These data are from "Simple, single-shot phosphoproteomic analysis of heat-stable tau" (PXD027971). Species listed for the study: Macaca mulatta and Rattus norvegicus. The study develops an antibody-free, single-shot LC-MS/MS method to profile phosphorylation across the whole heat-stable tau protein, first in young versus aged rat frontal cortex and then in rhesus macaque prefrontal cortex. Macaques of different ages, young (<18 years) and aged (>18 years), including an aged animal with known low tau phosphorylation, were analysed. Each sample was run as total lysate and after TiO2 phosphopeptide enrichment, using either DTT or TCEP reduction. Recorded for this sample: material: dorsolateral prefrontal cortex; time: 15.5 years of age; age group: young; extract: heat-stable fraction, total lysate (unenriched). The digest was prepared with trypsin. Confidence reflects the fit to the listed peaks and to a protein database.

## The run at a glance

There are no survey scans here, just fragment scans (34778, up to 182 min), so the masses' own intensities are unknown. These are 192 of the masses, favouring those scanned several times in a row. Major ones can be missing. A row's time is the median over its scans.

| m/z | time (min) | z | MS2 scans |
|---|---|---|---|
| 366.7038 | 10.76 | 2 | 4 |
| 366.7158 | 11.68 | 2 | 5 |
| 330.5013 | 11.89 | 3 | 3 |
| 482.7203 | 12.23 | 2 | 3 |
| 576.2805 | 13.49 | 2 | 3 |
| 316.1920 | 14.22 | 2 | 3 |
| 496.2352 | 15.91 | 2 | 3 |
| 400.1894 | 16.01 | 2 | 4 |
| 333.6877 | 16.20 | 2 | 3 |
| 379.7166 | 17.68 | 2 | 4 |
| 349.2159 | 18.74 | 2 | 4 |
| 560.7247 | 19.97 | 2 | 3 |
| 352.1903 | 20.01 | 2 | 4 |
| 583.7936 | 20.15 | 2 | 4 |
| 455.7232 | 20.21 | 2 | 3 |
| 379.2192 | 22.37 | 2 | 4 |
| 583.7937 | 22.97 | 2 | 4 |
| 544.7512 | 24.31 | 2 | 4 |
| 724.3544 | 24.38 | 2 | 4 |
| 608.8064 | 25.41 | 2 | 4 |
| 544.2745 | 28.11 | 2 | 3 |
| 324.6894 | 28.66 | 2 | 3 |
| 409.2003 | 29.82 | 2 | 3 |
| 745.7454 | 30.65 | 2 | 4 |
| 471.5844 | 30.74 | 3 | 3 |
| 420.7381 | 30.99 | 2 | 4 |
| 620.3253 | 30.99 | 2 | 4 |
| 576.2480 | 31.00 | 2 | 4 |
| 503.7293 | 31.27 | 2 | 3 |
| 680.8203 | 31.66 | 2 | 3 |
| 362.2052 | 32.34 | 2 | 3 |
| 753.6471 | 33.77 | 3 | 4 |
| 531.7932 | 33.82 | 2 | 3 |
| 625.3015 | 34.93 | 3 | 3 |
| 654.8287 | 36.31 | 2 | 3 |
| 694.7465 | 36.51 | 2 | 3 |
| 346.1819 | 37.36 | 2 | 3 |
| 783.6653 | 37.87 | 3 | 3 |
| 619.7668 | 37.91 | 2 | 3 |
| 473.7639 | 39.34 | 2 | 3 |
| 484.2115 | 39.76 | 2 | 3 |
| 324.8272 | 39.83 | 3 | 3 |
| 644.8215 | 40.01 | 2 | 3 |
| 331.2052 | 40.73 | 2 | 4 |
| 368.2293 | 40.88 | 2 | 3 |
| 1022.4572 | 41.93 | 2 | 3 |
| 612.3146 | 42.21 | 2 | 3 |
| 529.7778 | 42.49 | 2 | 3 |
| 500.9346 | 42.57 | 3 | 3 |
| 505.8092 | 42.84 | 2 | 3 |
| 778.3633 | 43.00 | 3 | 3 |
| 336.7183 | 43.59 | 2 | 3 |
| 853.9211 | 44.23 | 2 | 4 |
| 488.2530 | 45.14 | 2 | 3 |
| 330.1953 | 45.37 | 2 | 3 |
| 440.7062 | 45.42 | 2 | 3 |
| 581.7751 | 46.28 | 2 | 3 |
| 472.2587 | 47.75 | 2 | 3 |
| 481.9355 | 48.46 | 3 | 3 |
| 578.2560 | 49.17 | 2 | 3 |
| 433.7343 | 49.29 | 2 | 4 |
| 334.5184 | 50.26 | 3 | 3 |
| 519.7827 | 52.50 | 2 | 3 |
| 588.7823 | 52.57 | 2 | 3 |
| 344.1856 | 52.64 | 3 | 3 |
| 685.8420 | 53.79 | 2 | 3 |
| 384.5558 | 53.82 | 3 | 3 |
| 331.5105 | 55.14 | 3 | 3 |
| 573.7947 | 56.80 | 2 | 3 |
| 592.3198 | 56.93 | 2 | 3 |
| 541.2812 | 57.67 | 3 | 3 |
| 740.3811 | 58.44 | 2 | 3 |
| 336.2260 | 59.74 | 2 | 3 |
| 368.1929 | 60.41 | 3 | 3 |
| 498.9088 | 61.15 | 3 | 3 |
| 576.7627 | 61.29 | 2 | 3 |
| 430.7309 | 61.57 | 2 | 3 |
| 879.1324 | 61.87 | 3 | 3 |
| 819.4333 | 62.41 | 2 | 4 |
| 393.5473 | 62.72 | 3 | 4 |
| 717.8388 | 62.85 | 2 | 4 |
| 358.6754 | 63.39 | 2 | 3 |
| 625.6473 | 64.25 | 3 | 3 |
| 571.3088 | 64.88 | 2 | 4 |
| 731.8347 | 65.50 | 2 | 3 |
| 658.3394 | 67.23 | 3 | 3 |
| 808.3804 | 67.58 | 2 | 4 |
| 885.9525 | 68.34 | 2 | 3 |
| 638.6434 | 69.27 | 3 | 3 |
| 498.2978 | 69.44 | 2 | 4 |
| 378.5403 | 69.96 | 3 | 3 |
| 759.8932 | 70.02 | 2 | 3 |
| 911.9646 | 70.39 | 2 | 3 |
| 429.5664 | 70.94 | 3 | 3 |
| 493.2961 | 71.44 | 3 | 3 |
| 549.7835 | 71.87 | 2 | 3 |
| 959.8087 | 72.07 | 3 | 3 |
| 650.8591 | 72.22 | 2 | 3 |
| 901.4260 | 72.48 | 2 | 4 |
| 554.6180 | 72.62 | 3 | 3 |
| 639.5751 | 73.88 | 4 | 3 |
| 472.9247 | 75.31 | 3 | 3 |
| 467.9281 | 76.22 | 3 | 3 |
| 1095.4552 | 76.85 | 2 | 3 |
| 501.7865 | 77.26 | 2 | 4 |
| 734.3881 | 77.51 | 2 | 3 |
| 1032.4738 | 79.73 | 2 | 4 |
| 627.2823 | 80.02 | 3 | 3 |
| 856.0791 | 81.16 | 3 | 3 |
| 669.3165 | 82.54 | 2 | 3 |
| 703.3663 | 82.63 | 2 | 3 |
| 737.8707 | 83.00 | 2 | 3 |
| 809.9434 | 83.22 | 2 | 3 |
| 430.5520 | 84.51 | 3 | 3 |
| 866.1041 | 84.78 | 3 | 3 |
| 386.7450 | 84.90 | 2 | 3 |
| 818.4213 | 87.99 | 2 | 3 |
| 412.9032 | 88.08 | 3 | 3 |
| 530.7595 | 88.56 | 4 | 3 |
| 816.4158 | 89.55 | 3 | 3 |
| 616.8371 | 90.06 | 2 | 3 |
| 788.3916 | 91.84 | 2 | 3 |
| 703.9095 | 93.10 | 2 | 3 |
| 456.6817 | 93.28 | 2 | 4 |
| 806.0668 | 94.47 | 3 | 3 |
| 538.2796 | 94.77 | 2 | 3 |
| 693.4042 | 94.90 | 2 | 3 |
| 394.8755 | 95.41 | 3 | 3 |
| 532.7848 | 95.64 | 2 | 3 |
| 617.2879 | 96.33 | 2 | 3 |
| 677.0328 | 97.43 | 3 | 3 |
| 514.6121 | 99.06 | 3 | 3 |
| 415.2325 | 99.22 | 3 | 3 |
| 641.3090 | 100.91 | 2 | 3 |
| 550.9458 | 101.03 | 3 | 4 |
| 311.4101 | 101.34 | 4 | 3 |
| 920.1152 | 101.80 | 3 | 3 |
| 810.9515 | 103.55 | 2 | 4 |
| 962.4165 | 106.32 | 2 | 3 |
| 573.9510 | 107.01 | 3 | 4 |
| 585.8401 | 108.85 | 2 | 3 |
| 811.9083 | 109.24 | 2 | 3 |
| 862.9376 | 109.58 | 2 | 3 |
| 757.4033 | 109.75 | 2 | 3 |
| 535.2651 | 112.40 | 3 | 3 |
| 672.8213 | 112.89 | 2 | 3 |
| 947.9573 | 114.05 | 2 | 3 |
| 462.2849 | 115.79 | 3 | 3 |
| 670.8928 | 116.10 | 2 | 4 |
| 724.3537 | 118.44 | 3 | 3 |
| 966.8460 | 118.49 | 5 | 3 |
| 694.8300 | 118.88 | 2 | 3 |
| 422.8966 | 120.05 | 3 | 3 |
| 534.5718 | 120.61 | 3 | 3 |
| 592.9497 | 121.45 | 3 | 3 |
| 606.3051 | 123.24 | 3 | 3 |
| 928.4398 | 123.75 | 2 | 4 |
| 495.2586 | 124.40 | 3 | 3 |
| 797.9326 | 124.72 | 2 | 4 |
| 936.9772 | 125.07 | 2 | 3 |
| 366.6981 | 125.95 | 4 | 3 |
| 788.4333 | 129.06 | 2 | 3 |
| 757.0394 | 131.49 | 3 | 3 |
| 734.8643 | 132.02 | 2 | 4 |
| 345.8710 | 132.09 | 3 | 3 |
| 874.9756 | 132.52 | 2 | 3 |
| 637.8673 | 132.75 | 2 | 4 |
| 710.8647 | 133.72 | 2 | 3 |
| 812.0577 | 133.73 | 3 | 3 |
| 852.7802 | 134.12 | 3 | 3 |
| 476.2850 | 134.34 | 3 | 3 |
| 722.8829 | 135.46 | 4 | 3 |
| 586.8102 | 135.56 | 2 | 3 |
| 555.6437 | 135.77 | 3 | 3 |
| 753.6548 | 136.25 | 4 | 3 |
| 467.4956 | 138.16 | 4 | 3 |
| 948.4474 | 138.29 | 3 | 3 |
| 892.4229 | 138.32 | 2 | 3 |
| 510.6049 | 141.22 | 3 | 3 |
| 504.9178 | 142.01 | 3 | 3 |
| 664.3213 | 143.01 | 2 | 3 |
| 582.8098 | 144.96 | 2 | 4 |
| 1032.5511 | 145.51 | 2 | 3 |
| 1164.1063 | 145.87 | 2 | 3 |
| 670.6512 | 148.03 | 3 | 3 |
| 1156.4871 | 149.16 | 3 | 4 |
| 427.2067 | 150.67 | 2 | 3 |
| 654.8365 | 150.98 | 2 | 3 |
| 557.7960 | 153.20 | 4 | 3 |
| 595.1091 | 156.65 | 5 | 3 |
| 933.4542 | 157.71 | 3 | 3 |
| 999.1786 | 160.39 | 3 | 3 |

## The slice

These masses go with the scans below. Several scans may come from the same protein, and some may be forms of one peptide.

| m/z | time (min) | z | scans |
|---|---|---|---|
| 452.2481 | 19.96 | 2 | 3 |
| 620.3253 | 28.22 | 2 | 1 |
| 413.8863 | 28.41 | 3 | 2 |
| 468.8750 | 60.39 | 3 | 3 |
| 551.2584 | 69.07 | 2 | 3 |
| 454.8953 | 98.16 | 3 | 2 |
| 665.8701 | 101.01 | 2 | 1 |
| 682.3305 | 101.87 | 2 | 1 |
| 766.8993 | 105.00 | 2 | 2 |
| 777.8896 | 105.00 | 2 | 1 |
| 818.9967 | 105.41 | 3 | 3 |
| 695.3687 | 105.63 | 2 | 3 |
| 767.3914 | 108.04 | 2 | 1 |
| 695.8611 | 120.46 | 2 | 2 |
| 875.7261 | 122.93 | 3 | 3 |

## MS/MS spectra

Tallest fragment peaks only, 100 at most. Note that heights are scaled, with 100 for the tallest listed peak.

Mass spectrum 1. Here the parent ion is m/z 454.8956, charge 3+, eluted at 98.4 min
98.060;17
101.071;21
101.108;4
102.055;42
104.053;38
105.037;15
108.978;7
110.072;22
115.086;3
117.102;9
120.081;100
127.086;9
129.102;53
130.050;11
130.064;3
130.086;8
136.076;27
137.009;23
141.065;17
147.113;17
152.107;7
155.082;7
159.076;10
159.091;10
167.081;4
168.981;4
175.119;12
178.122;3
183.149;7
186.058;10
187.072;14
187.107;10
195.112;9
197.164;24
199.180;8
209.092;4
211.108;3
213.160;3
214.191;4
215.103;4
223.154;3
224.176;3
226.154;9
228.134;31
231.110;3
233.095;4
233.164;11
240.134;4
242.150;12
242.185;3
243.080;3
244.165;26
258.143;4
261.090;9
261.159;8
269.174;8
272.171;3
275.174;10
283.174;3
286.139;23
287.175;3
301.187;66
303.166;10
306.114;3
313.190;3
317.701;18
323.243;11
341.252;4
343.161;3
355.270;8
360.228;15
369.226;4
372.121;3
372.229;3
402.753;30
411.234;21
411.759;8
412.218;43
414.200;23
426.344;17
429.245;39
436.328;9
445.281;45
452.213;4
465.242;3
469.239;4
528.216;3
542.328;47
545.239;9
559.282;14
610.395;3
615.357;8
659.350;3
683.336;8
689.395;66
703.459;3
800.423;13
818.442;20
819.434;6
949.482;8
Call: ADVQMEFIQGPK
Confidence: secure, 99%
Could also be: nothing close
From: Microtubule-associated protein (EGK_04746, G7N8T0)
Assigned peaks: [(101.07, "imm. Q"), (101.11, "imm. K"), (102.06, "imm. E"), (104.05, "imm. M"), (120.08, "imm. F"), (127.09, "int GP-CO"), (129.10, "y1-H2O"), (130.09, "y1-NH3"), (147.11, "y1"), (155.08, "int GP"), (159.08, "a2"), (187.07, "b2"), (187.11, "int DV-CO"), (215.10, "int DV"), (226.15, "y2-H2O"), (228.13, "int VQ"), (233.10, "int ME-CO"), (233.16, "int FI-CO"), (242.15, "int IQ"), (243.08, "int ME-H2O"), (244.17, "y2"), (258.14, "a3"), (261.09, "int ME"), (261.16, "int FI"), (283.17, "y3-H2O"), (286.14, "b3"), (301.19, "y3"), (343.16, "int DVQ"), (411.23, "y4-H2O"), (412.22, "y4-NH3"), (414.20, "b4"), (429.25, "y4"), (528.22, "b5-NH3"), (542.33, "y5"), (545.24, "b5"), (689.40, "y6"), (800.42, "y7-H2O"), (818.44, "y7"), (949.48, "y8")]

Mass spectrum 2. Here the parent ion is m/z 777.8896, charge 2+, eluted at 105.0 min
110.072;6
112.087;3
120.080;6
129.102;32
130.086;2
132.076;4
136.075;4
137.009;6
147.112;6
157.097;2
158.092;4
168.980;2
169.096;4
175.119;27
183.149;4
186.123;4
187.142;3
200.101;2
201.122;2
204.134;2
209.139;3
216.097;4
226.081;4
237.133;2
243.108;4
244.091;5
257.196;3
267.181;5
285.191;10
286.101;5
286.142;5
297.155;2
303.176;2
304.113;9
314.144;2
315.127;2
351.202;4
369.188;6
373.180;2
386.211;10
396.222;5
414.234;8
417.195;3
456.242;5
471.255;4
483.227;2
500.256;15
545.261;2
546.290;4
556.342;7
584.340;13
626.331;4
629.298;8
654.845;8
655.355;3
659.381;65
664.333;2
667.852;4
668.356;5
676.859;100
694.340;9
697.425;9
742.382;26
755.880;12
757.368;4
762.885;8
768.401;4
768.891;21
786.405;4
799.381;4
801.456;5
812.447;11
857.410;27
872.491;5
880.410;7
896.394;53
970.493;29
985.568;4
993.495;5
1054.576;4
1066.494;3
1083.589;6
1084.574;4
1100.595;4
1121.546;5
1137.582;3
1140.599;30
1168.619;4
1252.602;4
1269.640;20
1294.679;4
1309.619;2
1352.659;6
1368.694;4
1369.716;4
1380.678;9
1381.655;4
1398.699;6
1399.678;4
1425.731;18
Call: SDTLQITDLGVSGAR with a sodium ion in place of a proton (+21.982 Da); the site is not settled
Confidence: probable, 90%
Could also be: nothing close
From: Microtubule-associated protein (EGK_04746, G7N8T0)
Assigned peaks: [(112.09, "imm. R-NH3"), (158.09, "y1-NH3"), (175.12, "y1"), (216.10, "int SGA"), (286.10, "b3-H2O"), (303.18, "y3"), (304.11, "b3"), (373.18, "y4-NH3"), (417.20, "b4"), (545.26, "b5"), (546.29, "y6"), (626.33, "y12^2+"), (659.38, "y7"), (667.85, "y13-H2O^2+"), (668.36, "y13-H2O^2+ isotope"), (676.86, "y13^2+"), (768.89, "precursor-H2O^2+"), (880.41, "y9-NH3"), (896.39, "b8"), (993.50, "y10-NH3"), (1066.49, "b10"), (1121.55, "y11-NH3"), (1252.60, "b12"), (1309.62, "b13")]

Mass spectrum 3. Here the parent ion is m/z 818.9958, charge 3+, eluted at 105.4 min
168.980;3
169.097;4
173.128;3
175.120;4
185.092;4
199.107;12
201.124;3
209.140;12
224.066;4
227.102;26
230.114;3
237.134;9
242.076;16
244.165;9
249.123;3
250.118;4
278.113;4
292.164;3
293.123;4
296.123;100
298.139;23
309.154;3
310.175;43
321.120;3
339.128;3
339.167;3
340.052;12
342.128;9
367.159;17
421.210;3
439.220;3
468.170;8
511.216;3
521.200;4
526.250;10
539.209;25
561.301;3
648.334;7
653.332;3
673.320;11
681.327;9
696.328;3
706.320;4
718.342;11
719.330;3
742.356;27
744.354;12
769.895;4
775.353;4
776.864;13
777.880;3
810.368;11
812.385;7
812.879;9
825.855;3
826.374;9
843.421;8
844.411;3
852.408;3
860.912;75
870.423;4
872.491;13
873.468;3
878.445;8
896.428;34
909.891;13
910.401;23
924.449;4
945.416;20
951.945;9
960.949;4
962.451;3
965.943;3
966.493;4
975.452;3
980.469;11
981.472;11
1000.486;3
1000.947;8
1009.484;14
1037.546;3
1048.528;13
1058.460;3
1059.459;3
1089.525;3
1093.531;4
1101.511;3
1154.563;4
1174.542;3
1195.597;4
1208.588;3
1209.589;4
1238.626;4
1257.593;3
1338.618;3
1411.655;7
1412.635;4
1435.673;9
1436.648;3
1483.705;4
Call: DGS(ph)PEAPAS(ph)PEREEVAFSEYK
Confidence: secure, 99%
Could also be: nothing close
From: Microtubule-associated protein (EGK_04746, G7N8T0)
Assigned peaks: [(169.10, "int AP"), (199.11, "int PE-CO"), (227.10, "int PE"), (242.08, "b3-H3PO4"), (292.16, "y2-H2O"), (298.14, "int PEA"), (310.18, "y2"), (339.13, "b4-H3PO4"), (340.05, "b3"), (421.21, "y3-H2O"), (439.22, "y3"), (468.17, "b5-H3PO4"), (526.25, "y4"), (539.21, "b6-H3PO4"), (673.32, "y5"), (742.36, "y12^2+"), (744.35, "y6"), (776.86, "y13-H3PO4^2+"), (812.39, "y14-H3PO4^2+"), (812.88, "y14-H3PO4^2+ isotope"), (825.86, "y13^2+"), (843.42, "y7"), (860.91, "y15-H3PO4^2+"), (896.43, "y16-H3PO4^2+"), (909.89, "y15^2+"), (910.40, "y15^2+ isotope"), (945.42, "y16^2+"), (960.95, "y17-H3PO4^2+"), (1009.48, "y18-H3PO4^2+"), (1058.46, "y18^2+"), (1101.51, "y9"), (1257.59, "y10"), (1483.71, "y12")]

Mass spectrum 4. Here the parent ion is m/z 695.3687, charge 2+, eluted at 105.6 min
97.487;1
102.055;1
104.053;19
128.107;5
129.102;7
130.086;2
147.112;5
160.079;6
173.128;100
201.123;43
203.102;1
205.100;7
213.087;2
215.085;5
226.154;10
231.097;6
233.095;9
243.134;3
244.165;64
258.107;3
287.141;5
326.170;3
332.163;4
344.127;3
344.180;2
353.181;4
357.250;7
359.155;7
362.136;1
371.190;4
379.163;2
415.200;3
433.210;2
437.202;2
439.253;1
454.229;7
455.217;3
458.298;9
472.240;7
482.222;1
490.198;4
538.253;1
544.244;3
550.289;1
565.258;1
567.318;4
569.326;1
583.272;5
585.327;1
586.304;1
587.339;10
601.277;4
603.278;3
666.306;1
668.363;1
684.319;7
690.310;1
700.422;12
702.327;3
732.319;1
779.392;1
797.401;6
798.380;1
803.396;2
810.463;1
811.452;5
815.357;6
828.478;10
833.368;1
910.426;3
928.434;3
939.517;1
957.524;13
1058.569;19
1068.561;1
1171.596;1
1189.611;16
Call: SIMTEQLETIPK
Confidence: secure, 99%
Could also be: nothing close
From: Microtubule-associated protein (EGK_04746, G7N8T0)
Assigned peaks: [(102.06, "imm. E"), (104.05, "imm. M"), (129.10, "y1-H2O"), (130.09, "y1-NH3"), (147.11, "y1"), (173.13, "a2"), (201.12, "b2"), (203.10, "int TE-CO"), (205.10, "int MT-CO"), (213.09, "int TE-H2O"), (215.09, "int MT-H2O"), (226.15, "y2-H2O"), (231.10, "int TE"), (233.10, "int MT"), (243.13, "int LE"), (244.17, "y2"), (258.11, "int EQ"), (326.17, "int LET-H2O"), (332.16, "b3"), (344.13, "int MTE-H2O"), (344.18, "int LET"), (353.18, "int EQL-H2O"), (357.25, "y3"), (359.16, "int TEQ"), (362.14, "int MTE"), (371.19, "int EQL"), (415.20, "b4-H2O"), (433.21, "b4"), (458.30, "y4"), (472.24, "int TEQL"), (490.20, "int MTEQ"), (544.24, "b5-H2O"), (569.33, "y5-H2O"), (586.30, "y10-H2O^2+"), (587.34, "y5"), (690.31, "b6"), (700.42, "y6"), (803.40, "b7"), (810.46, "y7-H2O"), (811.45, "y7-NH3"), (828.48, "y7"), (939.52, "y8-H2O"), (957.52, "y8"), (1058.57, "y9"), (1171.60, "y10-H2O"), (1189.61, "y10")]

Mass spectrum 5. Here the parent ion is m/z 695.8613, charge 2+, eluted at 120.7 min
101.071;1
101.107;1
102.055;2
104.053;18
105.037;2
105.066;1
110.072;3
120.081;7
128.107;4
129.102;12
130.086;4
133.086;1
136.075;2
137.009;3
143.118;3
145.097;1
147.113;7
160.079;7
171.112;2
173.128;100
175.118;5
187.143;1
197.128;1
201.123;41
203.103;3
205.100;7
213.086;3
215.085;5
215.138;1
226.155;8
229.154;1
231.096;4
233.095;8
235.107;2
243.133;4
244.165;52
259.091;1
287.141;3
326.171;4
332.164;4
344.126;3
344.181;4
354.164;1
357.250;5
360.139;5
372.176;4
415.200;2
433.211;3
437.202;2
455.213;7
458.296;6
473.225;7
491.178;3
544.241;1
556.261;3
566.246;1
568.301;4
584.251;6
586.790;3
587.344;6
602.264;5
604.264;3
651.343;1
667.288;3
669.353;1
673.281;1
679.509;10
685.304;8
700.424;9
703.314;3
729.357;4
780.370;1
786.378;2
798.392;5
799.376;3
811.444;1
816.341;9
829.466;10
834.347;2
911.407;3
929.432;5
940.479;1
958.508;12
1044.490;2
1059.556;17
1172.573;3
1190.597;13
Against scan 4, the neutral mass is about 0.99 Da heavier. Recurring here: scan 4's b3, b4, y1, y2, y3, y4, y5 and y6. Moved by the same mass: that scan's y7 to 829.47, y8 to 958.51, y9 to 1059.56, y10 to 1190.60.
Call: SIMTEQ(deam)LETIPK
Confidence: secure, 99%
Could also be: nothing close
From: Microtubule-associated protein (EGK_04746, G7N8T0)
Assigned peaks: [(101.11, "imm. K"), (102.06, "imm. E"), (104.05, "imm. M"), (129.10, "y1-H2O"), (130.09, "y1-NH3"), (147.11, "y1"), (173.13, "a2"), (187.14, "int TI-CO"), (197.13, "int TI-H2O"), (201.12, "b2"), (203.10, "int TE-CO"), (205.10, "int MT-CO"), (213.09, "int TE-H2O"), (215.09, "int MT-H2O"), (215.14, "int TI"), (226.16, "y2-H2O"), (231.10, "int TE"), (233.10, "int MT"), (243.13, "int Q(deam)L"), (244.17, "y2"), (259.09, "int EQ(deam)"), (326.17, "int LET-H2O"), (332.16, "b3"), (344.18, "int LET"), (354.16, "int EQ(deam)L-H2O"), (357.25, "y3"), (360.14, "int TEQ(deam)"), (372.18, "int EQ(deam)L"), (415.20, "b4-H2O"), (433.21, "b4"), (458.30, "y4"), (473.23, "int TEQ(deam)L"), (491.18, "int MTEQ(deam)"), (544.24, "b5-H2O"), (586.79, "y10-H2O^2+"), (587.34, "y5"), (673.28, "b6-H2O"), (700.42, "y6"), (829.47, "y7"), (958.51, "y8"), (1059.56, "y9"), (1190.60, "y10")]

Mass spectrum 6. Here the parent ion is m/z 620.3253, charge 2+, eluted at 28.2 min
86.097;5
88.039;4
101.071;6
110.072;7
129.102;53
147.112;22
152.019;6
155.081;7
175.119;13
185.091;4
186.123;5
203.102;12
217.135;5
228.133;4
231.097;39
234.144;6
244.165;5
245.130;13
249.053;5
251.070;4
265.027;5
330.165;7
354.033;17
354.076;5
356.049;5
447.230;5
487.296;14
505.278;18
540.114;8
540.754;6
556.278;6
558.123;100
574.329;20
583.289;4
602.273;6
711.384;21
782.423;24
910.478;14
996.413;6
Call: TEVQAHSPSRK
Confidence: secure, 99%
Could also be: nothing close
From: Microtubule-associated protein (EGK_04746, G7N8T0)
Assigned peaks: [(101.07, "imm. Q"), (110.07, "imm. H"), (129.10, "y1-H2O"), (147.11, "y1"), (203.10, "a2"), (231.10, "b2"), (330.17, "b3"), (447.23, "y8-NH3^2+"), (487.30, "y4"), (505.28, "y9^2+"), (574.33, "y5"), (711.38, "y6"), (782.42, "y7"), (910.48, "y8")]

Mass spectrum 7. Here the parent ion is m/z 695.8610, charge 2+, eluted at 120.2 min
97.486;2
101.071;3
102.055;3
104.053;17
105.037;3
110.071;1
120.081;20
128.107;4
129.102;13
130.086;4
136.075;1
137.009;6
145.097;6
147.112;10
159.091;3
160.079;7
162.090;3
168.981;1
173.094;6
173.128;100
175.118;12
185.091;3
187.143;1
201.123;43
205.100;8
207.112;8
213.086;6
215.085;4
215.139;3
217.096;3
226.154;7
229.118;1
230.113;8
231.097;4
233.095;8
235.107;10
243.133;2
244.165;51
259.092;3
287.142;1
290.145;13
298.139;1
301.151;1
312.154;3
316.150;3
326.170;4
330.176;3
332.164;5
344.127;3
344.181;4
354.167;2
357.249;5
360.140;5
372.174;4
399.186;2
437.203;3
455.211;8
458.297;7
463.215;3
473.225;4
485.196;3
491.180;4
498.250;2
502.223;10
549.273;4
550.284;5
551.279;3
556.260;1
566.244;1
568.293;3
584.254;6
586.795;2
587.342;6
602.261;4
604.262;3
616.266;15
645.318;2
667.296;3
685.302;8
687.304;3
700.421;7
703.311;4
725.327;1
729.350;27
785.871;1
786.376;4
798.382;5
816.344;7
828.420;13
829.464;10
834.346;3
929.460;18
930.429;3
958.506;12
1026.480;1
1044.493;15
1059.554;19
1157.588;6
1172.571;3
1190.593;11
The same precursor as scan 5. Recurring here: scan 5's y3, y4, y5, y6, y7, y8, y9 and y10.
Call: SIMTEQ(deam)LETIPK
Confidence: secure, 99%
Could also be: nothing close
From: Microtubule-associated protein (EGK_04746, G7N8T0)
Assigned peaks: [(102.06, "imm. E"), (104.05, "imm. M"), (129.10, "y1-H2O"), (130.09, "y1-NH3"), (147.11, "y1"), (173.13, "a2"), (187.14, "int TI-CO"), (201.12, "b2"), (205.10, "int MT-CO"), (213.09, "int TE-H2O"), (215.09, "int MT-H2O"), (215.14, "int TI"), (226.15, "y2-H2O"), (231.10, "int TE"), (233.10, "int MT"), (243.13, "int Q(deam)L"), (244.17, "y2"), (259.09, "int EQ(deam)"), (326.17, "int LET-H2O"), (332.16, "b3"), (344.18, "int LET"), (354.17, "int EQ(deam)L-H2O"), (357.25, "y3"), (360.14, "int TEQ(deam)"), (372.17, "int EQ(deam)L"), (458.30, "y4"), (473.23, "int TEQ(deam)L"), (491.18, "int MTEQ(deam)"), (586.80, "y10-H2O^2+"), (587.34, "y5"), (700.42, "y6"), (829.46, "y7"), (958.51, "y8"), (1059.55, "y9"), (1190.59, "y10")]

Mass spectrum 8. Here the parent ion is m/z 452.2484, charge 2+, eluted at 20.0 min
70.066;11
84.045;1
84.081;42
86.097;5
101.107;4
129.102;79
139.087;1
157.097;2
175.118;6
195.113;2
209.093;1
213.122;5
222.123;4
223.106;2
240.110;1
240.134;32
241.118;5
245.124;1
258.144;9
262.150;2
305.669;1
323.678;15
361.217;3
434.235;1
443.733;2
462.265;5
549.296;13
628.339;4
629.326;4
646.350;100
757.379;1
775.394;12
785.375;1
Call: KEPSTVSR
Confidence: secure, 99%
Could also be: nothing close
From: Microtubule-associated protein (EGK_04746, G7N8T0)
Assigned peaks: [(70.07, "imm. P"), (84.05, "imm. E-H2O"), (84.08, "imm. K-NH3"), (101.11, "a1"), (175.12, "y1"), (240.13, "b2-H2O"), (241.12, "b2-NH3"), (245.12, "y2-NH3"), (258.14, "b2"), (262.15, "y2"), (323.68, "y6^2+"), (361.22, "y3"), (443.73, "precursor-NH3^2+"), (462.27, "y4"), (549.30, "y5"), (628.34, "y6-H2O"), (629.33, "y6-NH3"), (646.35, "y6"), (757.38, "y7-H2O"), (775.39, "y7")]

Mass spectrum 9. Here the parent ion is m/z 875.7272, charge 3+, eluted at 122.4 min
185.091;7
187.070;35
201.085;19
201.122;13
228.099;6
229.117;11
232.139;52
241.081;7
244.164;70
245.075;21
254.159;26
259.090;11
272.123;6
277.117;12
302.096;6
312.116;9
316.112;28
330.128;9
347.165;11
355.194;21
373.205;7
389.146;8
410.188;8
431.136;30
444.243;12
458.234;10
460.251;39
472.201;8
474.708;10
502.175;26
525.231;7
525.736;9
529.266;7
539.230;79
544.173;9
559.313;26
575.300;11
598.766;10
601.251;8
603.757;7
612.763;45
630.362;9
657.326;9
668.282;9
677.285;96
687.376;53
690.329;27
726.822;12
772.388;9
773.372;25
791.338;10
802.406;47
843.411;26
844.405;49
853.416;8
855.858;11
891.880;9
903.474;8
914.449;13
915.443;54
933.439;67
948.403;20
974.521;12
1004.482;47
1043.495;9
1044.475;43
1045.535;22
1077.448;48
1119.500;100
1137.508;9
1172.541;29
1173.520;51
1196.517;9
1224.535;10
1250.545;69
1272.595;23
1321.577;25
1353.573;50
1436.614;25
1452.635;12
Call: RPSPHDEEEFEVEEAAEAQ(deam)AEPK
Confidence: probable, 85%
Could also be: RPSPHDEEEFEVEEAAEAQAEPK via the M+1 peak (outside chance, 10%)
From: Microtubule-associated protein (EGK_04746, G7N8T0)
Assigned peaks (top candidate): [(185.09, "int PS"), (201.09, "int EA"), (201.12, "int EV-CO"), (229.12, "int EV"), (241.08, "int EE-H2O"), (244.16, "y2"), (245.08, "int DE"), (254.16, "b2"), (259.09, "int EE"), (272.12, "int EAA"), (277.12, "int EF"), (312.12, "int EEA-H2O"), (330.13, "int EEA"), (355.19, "y3-H2O"), (373.21, "y3"), (410.19, "b7^2+"), (444.24, "y4"), (474.71, "b8^2+"), (539.23, "b9^2+"), (575.30, "b5"), (603.76, "b10-H2O^2+"), (612.76, "b10^2+"), (668.28, "b11-H2O^2+"), (677.29, "b11^2+"), (690.33, "b6"), (726.82, "b12^2+"), (773.37, "y7"), (791.34, "b13^2+"), (844.41, "y8"), (855.86, "b14^2+"), (915.44, "y9"), (948.40, "b8"), (1044.48, "y10"), (1077.45, "b9"), (1173.52, "y11"), (1224.54, "b10"), (1272.60, "y12"), (1353.57, "b11"), (1452.64, "b12")]

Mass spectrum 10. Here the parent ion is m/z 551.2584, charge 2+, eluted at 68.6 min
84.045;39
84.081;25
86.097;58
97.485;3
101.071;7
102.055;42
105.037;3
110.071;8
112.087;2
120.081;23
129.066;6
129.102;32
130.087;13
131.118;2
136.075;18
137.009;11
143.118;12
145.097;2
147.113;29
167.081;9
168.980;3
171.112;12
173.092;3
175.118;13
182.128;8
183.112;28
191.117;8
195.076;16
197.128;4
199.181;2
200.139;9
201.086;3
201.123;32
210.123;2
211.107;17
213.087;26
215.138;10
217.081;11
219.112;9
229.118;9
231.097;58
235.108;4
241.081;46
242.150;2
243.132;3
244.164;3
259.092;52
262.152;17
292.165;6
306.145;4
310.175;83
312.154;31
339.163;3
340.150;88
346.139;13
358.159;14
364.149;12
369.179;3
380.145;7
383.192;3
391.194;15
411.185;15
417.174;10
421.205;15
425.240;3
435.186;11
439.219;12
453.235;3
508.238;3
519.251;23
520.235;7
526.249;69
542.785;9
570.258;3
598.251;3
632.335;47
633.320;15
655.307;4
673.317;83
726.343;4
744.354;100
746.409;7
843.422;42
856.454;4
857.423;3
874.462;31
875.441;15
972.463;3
Relative to scan 3, the neutral mass is about 1353.46 Da lighter. Recurring here: scan 3's y2, y3, y4, y5, y6 and y7.
Call: EEVAFSEYK
Confidence: secure, 99%
Could also be: nothing close
From: Microtubule-associated protein (EGK_04746, G7N8T0)
Assigned peaks: [(84.05, "imm. E-H2O"), (84.08, "imm. K-NH3"), (102.06, "a1"), (120.08, "imm. F"), (129.10, "y1-H2O"), (130.09, "y1-NH3"), (136.08, "imm. Y"), (143.12, "int VA-CO"), (147.11, "y1"), (171.11, "int VA"), (191.12, "int AF-CO"), (201.12, "int EV-CO"), (211.11, "int EV-H2O"), (217.08, "int SE"), (219.11, "int AF"), (229.12, "int EV"), (231.10, "a2"), (235.11, "int FS"), (241.08, "b2-H2O"), (259.09, "b2"), (292.17, "y2-H2O"), (306.15, "int AFS"), (310.18, "y2"), (340.15, "b3-H2O"), (346.14, "int FSE-H2O"), (358.16, "b3"), (364.15, "int FSE"), (380.15, "int SEY"), (411.19, "b4-H2O"), (421.21, "y3-H2O"), (435.19, "int AFSE"), (439.22, "y3"), (508.24, "y4-H2O"), (526.25, "y4"), (655.31, "y5-H2O"), (673.32, "y5"), (726.34, "y6-H2O"), (744.35, "y6"), (843.42, "y7"), (972.46, "y8")]

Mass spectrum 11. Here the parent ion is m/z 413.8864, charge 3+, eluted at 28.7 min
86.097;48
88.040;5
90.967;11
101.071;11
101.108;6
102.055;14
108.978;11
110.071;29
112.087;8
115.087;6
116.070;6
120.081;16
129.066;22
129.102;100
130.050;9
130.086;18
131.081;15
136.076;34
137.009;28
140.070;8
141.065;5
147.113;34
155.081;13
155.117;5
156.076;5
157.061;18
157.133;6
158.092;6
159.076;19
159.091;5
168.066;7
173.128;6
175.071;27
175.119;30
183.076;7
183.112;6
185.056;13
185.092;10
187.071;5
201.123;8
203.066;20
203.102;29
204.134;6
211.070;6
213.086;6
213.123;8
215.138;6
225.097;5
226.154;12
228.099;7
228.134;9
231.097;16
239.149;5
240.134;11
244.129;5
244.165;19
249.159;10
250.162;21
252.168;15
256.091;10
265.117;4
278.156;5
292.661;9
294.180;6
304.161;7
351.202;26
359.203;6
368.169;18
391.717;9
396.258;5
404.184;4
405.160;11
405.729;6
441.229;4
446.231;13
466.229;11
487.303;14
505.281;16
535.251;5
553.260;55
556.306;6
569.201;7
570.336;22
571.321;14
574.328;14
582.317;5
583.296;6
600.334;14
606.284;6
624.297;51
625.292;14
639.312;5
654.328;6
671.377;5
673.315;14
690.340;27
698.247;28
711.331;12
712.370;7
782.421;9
The same neutral mass as scan 6, in a different charge state and at about the same time. Recurring here: that scan's b2, y1, y4, y5, y7 and y9^2+.
Call: TEVQAHSPSRK
Confidence: secure, 99%
Could also be: nothing close
From: Microtubule-associated protein (EGK_04746, G7N8T0)
Assigned peaks: [(101.07, "imm. Q"), (101.11, "imm. K"), (102.06, "imm. E"), (110.07, "imm. H"), (112.09, "imm. R-NH3"), (129.10, "y1-H2O"), (130.09, "y1-NH3"), (147.11, "y1"), (203.10, "a2"), (213.09, "b2-H2O"), (231.10, "b2"), (368.17, "b7-H2O^2+"), (391.72, "y7^2+"), (487.30, "y4"), (505.28, "y9^2+"), (574.33, "y5"), (782.42, "y7")]

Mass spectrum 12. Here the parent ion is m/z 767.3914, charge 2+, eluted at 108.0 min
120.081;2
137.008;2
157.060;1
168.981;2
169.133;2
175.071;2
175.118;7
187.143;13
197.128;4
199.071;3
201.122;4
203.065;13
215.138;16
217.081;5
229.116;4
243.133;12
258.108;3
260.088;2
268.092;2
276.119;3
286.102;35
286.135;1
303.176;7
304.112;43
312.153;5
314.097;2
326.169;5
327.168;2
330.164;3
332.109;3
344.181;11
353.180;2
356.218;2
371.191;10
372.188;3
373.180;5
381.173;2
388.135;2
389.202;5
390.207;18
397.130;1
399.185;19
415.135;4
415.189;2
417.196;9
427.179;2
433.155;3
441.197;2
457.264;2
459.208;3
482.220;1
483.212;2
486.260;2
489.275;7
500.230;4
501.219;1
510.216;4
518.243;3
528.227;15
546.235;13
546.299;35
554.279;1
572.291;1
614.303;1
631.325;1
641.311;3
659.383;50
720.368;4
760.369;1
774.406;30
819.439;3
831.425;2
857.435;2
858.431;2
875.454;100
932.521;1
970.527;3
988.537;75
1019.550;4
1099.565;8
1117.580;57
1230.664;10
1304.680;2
Compared with scan 2, the neutral mass is about 21.00 Da lighter. The peaks in common include that scan's b3, b4, y1, y3, y6 and y7.
Call: SDTLQ(deam)ITDLGVSGAR
Confidence: secure, 99%
Could also be: nothing close
From: Microtubule-associated protein (EGK_04746, G7N8T0)
Assigned peaks: [(175.07, "a2"), (175.12, "y1"), (187.14, "int TL-CO"), (197.13, "int TL-H2O"), (199.07, "int DT-H2O"), (201.12, "int DL-CO"), (203.07, "b2"), (215.14, "int TL"), (217.08, "int DT"), (229.12, "int DL"), (243.13, "int LQ(deam)"), (276.12, "a3"), (286.10, "b3-H2O"), (303.18, "y3"), (304.11, "b3"), (312.15, "int DTL-H2O"), (326.17, "int TLQ(deam)-H2O"), (330.16, "int DTL"), (344.18, "int TLQ(deam)"), (356.22, "int LQ(deam)I"), (373.18, "y4-NH3"), (389.20, "a4"), (390.21, "y4"), (399.19, "b4-H2O"), (417.20, "b4"), (457.26, "int TLQ(deam)I"), (459.21, "int DTLQ(deam)"), (486.26, "y10-NH3^2+"), (489.28, "y5"), (518.24, "a5"), (528.23, "b5-H2O"), (546.24, "b5"), (546.30, "y6"), (641.31, "b6-H2O"), (659.38, "y7"), (760.37, "b7"), (774.41, "y8"), (858.43, "y9-NH3"), (875.45, "y9"), (970.53, "y10-H2O"), (988.54, "y10"), (1099.57, "y11-H2O"), (1117.58, "y11"), (1230.66, "y12")]

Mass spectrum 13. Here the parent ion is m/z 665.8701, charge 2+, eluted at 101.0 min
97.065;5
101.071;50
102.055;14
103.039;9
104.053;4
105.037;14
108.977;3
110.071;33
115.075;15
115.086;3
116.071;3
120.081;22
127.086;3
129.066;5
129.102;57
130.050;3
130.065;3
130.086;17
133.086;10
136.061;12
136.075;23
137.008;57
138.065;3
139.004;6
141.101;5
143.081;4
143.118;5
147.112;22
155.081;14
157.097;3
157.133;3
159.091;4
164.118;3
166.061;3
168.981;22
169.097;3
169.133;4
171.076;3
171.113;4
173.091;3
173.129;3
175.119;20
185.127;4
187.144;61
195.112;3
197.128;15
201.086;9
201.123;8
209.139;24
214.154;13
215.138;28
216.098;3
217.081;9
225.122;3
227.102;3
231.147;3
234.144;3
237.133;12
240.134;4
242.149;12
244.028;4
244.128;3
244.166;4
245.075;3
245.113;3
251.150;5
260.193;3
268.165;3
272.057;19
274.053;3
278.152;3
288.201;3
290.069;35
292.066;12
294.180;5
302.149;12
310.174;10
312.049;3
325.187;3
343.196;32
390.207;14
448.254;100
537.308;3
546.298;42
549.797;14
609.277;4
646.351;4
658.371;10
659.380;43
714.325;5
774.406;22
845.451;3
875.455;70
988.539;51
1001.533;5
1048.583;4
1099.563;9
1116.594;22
Relative to scan 12, this peptide measures about 203.04 Da lighter. Shared peaks include scan 12's y1, y4, y6, y7, y8, y9 and y10. Shifted by that mass: scan 12's b5 to 343.20 (b3 here).
Call: TLQITDLGVSGAR
Confidence: secure, 99%
Could also be: nothing close
From: Microtubule-associated protein (EGK_04746, G7N8T0)
Assigned peaks: [(101.07, "imm. Q"), (175.12, "y1"), (187.14, "a2"), (197.13, "b2-H2O"), (215.14, "b2"), (216.10, "int SGA"), (244.13, "int GVS"), (325.19, "b3-H2O"), (343.20, "b3"), (390.21, "y4"), (546.30, "y6"), (549.80, "y11-H2O^2+"), (659.38, "y7"), (774.41, "y8"), (875.46, "y9"), (988.54, "y10"), (1099.56, "y11-NH3"), (1116.59, "y11")]

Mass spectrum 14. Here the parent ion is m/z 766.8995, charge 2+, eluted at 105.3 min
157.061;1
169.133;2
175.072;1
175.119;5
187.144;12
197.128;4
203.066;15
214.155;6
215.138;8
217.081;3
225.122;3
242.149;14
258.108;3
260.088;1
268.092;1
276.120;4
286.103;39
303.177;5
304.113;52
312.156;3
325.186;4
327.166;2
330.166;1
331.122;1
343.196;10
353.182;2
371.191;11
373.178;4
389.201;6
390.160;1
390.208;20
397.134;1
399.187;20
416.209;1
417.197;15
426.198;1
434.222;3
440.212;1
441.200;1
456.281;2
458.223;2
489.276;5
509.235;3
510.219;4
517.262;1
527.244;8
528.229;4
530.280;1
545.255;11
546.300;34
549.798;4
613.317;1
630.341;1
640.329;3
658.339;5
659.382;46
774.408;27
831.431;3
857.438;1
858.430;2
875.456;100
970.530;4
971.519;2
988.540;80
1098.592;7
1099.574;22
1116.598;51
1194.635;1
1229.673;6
Relative to scan 12, this peptide measures about 0.98 Da lighter. The peaks in common include scan 12's y3, y4, y5, y6, y7, y8, y9 and y10. Moved by the same mass: scan 12's b5 to 545.26, y11 to 1116.60, y12 to 1229.67.
Call: SDTLQITDLGVSGAR
Confidence: secure, 99%
Could also be: nothing close
From: Microtubule-associated protein (EGK_04746, G7N8T0)
Assigned peaks: [(175.07, "a2"), (175.12, "y1"), (187.14, "int TL-CO"), (197.13, "int TL-H2O"), (203.07, "b2"), (214.16, "int LQ-CO"), (215.14, "int TL"), (217.08, "int DT"), (242.15, "int LQ"), (276.12, "a3"), (286.10, "b3-H2O"), (303.18, "y3"), (304.11, "b3"), (312.16, "int DTL-H2O"), (325.19, "int TLQ-H2O"), (330.17, "int DTL"), (343.20, "int TLQ"), (373.18, "y4-NH3"), (389.20, "a4"), (390.21, "y4"), (399.19, "b4-H2O"), (417.20, "b4"), (456.28, "int TLQI"), (458.22, "int DTLQ"), (489.28, "y5"), (517.26, "a5"), (527.24, "b5-H2O"), (528.23, "b5-NH3"), (545.26, "b5"), (546.30, "y6"), (549.80, "y11-H2O^2+"), (630.34, "a6"), (640.33, "b6-H2O"), (658.34, "b6"), (659.38, "y7"), (774.41, "y8"), (857.44, "y9-H2O"), (858.43, "y9-NH3"), (875.46, "y9"), (970.53, "y10-H2O"), (971.52, "y10-NH3"), (988.54, "y10"), (1098.59, "y11-H2O"), (1099.57, "y11-NH3"), (1116.60, "y11"), (1229.67, "y12")]

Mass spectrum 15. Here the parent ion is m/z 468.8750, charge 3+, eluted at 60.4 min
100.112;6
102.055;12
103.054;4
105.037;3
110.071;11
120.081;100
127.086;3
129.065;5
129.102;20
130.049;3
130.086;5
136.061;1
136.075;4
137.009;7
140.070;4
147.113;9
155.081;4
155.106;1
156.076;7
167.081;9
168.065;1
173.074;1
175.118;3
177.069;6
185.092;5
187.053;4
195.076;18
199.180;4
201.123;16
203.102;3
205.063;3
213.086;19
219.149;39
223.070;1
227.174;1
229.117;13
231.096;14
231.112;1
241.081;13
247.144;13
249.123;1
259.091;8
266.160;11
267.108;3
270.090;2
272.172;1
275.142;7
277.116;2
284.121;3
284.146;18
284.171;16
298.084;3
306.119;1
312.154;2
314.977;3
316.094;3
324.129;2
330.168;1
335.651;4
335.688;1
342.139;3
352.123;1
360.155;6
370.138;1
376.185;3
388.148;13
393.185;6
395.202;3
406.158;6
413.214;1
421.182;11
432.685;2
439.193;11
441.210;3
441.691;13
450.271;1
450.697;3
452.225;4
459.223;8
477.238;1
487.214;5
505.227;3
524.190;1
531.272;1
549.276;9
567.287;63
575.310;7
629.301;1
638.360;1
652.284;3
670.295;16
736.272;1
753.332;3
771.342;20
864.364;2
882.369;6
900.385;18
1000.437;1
Call: EEFVETCPGEHK
Confidence: secure, 99%
Could also be: nothing close
From: Microtubule-associated protein (EGK_04746, G7N8T0)
Assigned peaks: [(102.06, "a1"), (110.07, "imm. H"), (120.08, "imm. F"), (127.09, "int PG-CO"), (129.10, "y1-H2O"), (130.09, "y1-NH3"), (147.11, "y1"), (155.08, "int PG"), (177.07, "int TC-CO"), (187.05, "int TC-H2O"), (201.12, "int VE-CO"), (205.06, "int TC"), (219.15, "int FV-CO"), (229.12, "int VE"), (231.10, "a2"), (241.08, "b2-H2O"), (247.14, "int FV"), (249.12, "int EF-CO"), (259.09, "b2"), (266.16, "y2-H2O"), (267.11, "int EH"), (275.14, "y5-H2O^2+"), (277.12, "int EF"), (284.12, "int PGE"), (284.15, "y5^2+"), (284.17, "y2"), (306.12, "int GEH-H2O"), (324.13, "int GEH"), (335.65, "y6^2+"), (376.19, "int EFV"), (388.15, "b3-H2O"), (395.20, "y3-H2O"), (406.16, "b3"), (413.21, "y3"), (421.18, "int PGEH"), (441.69, "y8-H2O^2+"), (450.70, "y8^2+"), (452.23, "y4-H2O"), (487.21, "b4-H2O"), (505.23, "b4"), (549.28, "y5-H2O"), (567.29, "y5"), (652.28, "y6-H2O"), (670.30, "y6"), (753.33, "y7-H2O"), (771.34, "y7"), (882.37, "y8-H2O"), (900.39, "y8")]

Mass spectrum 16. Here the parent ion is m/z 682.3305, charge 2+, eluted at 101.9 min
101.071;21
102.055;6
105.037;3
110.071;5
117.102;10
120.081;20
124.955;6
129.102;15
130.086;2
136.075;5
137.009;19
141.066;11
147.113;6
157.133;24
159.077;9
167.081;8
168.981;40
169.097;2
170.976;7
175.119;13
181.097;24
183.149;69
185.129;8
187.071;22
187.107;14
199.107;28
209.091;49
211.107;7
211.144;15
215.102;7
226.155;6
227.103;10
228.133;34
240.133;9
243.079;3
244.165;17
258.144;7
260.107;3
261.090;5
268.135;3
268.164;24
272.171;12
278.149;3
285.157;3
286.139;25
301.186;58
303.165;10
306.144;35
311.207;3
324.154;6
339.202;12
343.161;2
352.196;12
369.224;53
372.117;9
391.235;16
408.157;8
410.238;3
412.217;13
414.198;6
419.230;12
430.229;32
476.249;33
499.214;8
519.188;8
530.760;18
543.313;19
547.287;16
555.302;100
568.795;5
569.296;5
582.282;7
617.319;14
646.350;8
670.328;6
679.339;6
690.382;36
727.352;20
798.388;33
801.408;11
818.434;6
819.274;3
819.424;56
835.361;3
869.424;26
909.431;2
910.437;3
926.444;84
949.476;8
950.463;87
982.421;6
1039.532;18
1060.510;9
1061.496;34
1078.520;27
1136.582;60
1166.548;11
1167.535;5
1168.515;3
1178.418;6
Relative to scan 1, this peptide measures about 0.98 Da heavier. Shared peaks include that scan's b2, b3, b4, y1, y2 and y3. Moved by the same mass: scan 1's y4 to 430.23, y5 to 543.31, y6 to 690.38, y7 to 819.42, y8 to 950.46.
Call: ADVQMEFIQ(deam)GPK
Confidence: secure, 99%
Could also be: nothing close
From: Microtubule-associated protein (EGK_04746, G7N8T0)
Assigned peaks: [(101.07, "imm. Q"), (102.06, "imm. E"), (120.08, "imm. F"), (129.10, "y1-H2O"), (130.09, "y1-NH3"), (147.11, "y1"), (159.08, "a2"), (187.07, "b2"), (226.16, "y2-H2O"), (244.17, "y2"), (258.14, "a3"), (286.14, "b3"), (301.19, "y3"), (343.16, "int DVQ"), (408.16, "int MEF"), (412.22, "y4-H2O"), (414.20, "b4"), (430.23, "y4"), (530.76, "y9-H2O^2+"), (543.31, "y5"), (690.38, "y6"), (801.41, "y7-H2O"), (819.42, "y7"), (950.46, "y8"), (1060.51, "y9-H2O"), (1061.50, "y9-NH3"), (1078.52, "y9")]

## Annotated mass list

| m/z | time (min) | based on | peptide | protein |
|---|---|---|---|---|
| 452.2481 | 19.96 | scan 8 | KEPSTVSR | Microtubule-associated protein (G7N8T0) |
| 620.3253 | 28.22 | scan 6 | TEVQAHSPSRK | Microtubule-associated protein (G7N8T0) |
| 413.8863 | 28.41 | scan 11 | TEVQAHSPSRK | Microtubule-associated protein (G7N8T0) |
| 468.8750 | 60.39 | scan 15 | EEFVETCPGEHK | Microtubule-associated protein (G7N8T0) |
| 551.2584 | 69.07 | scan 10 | EEVAFSEYK | Microtubule-associated protein (G7N8T0) |
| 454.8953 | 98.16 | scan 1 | ADVQMEFIQGPK | Microtubule-associated protein (G7N8T0) |
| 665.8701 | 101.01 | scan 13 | TLQITDLGVSGAR | Microtubule-associated protein (G7N8T0) |
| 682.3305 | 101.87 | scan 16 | ADVQMEFIQ(deam)GPK | Microtubule-associated protein (G7N8T0) |
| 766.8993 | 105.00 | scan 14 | SDTLQITDLGVSGAR | Microtubule-associated protein (G7N8T0) |
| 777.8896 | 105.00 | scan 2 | SDTLQITDLGVSGAR, carrying a sodium ion in place of a proton (+21.982 Da) at an undetermined site | Microtubule-associated protein (G7N8T0) |
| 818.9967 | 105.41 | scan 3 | DGS(ph)PEAPAS(ph)PEREEVAFSEYK | Microtubule-associated protein (G7N8T0) |
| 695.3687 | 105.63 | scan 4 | SIMTEQLETIPK | Microtubule-associated protein (G7N8T0) |
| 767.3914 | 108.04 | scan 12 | SDTLQ(deam)ITDLGVSGAR | Microtubule-associated protein (G7N8T0) |
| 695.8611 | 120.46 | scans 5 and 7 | SIMTEQ(deam)LETIPK | Microtubule-associated protein (G7N8T0) |
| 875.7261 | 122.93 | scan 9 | RPSPHDEEEFEVEEAAEAQ(deam)AEPK | Microtubule-associated protein (G7N8T0) |

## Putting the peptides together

- Scans 1, 2, 3, 4, 5, 6, 7, 8, 9, 10, 11, 12, 13, 14, 15 and 16: 10 peptides of Microtubule-associated protein (EGK_04746, G7N8T0). These scans cover residues 1190-1201, 1252-1278, 1322-1365, 1398-1409, 1448-1455 and 1474-1484 of its 1827 residues.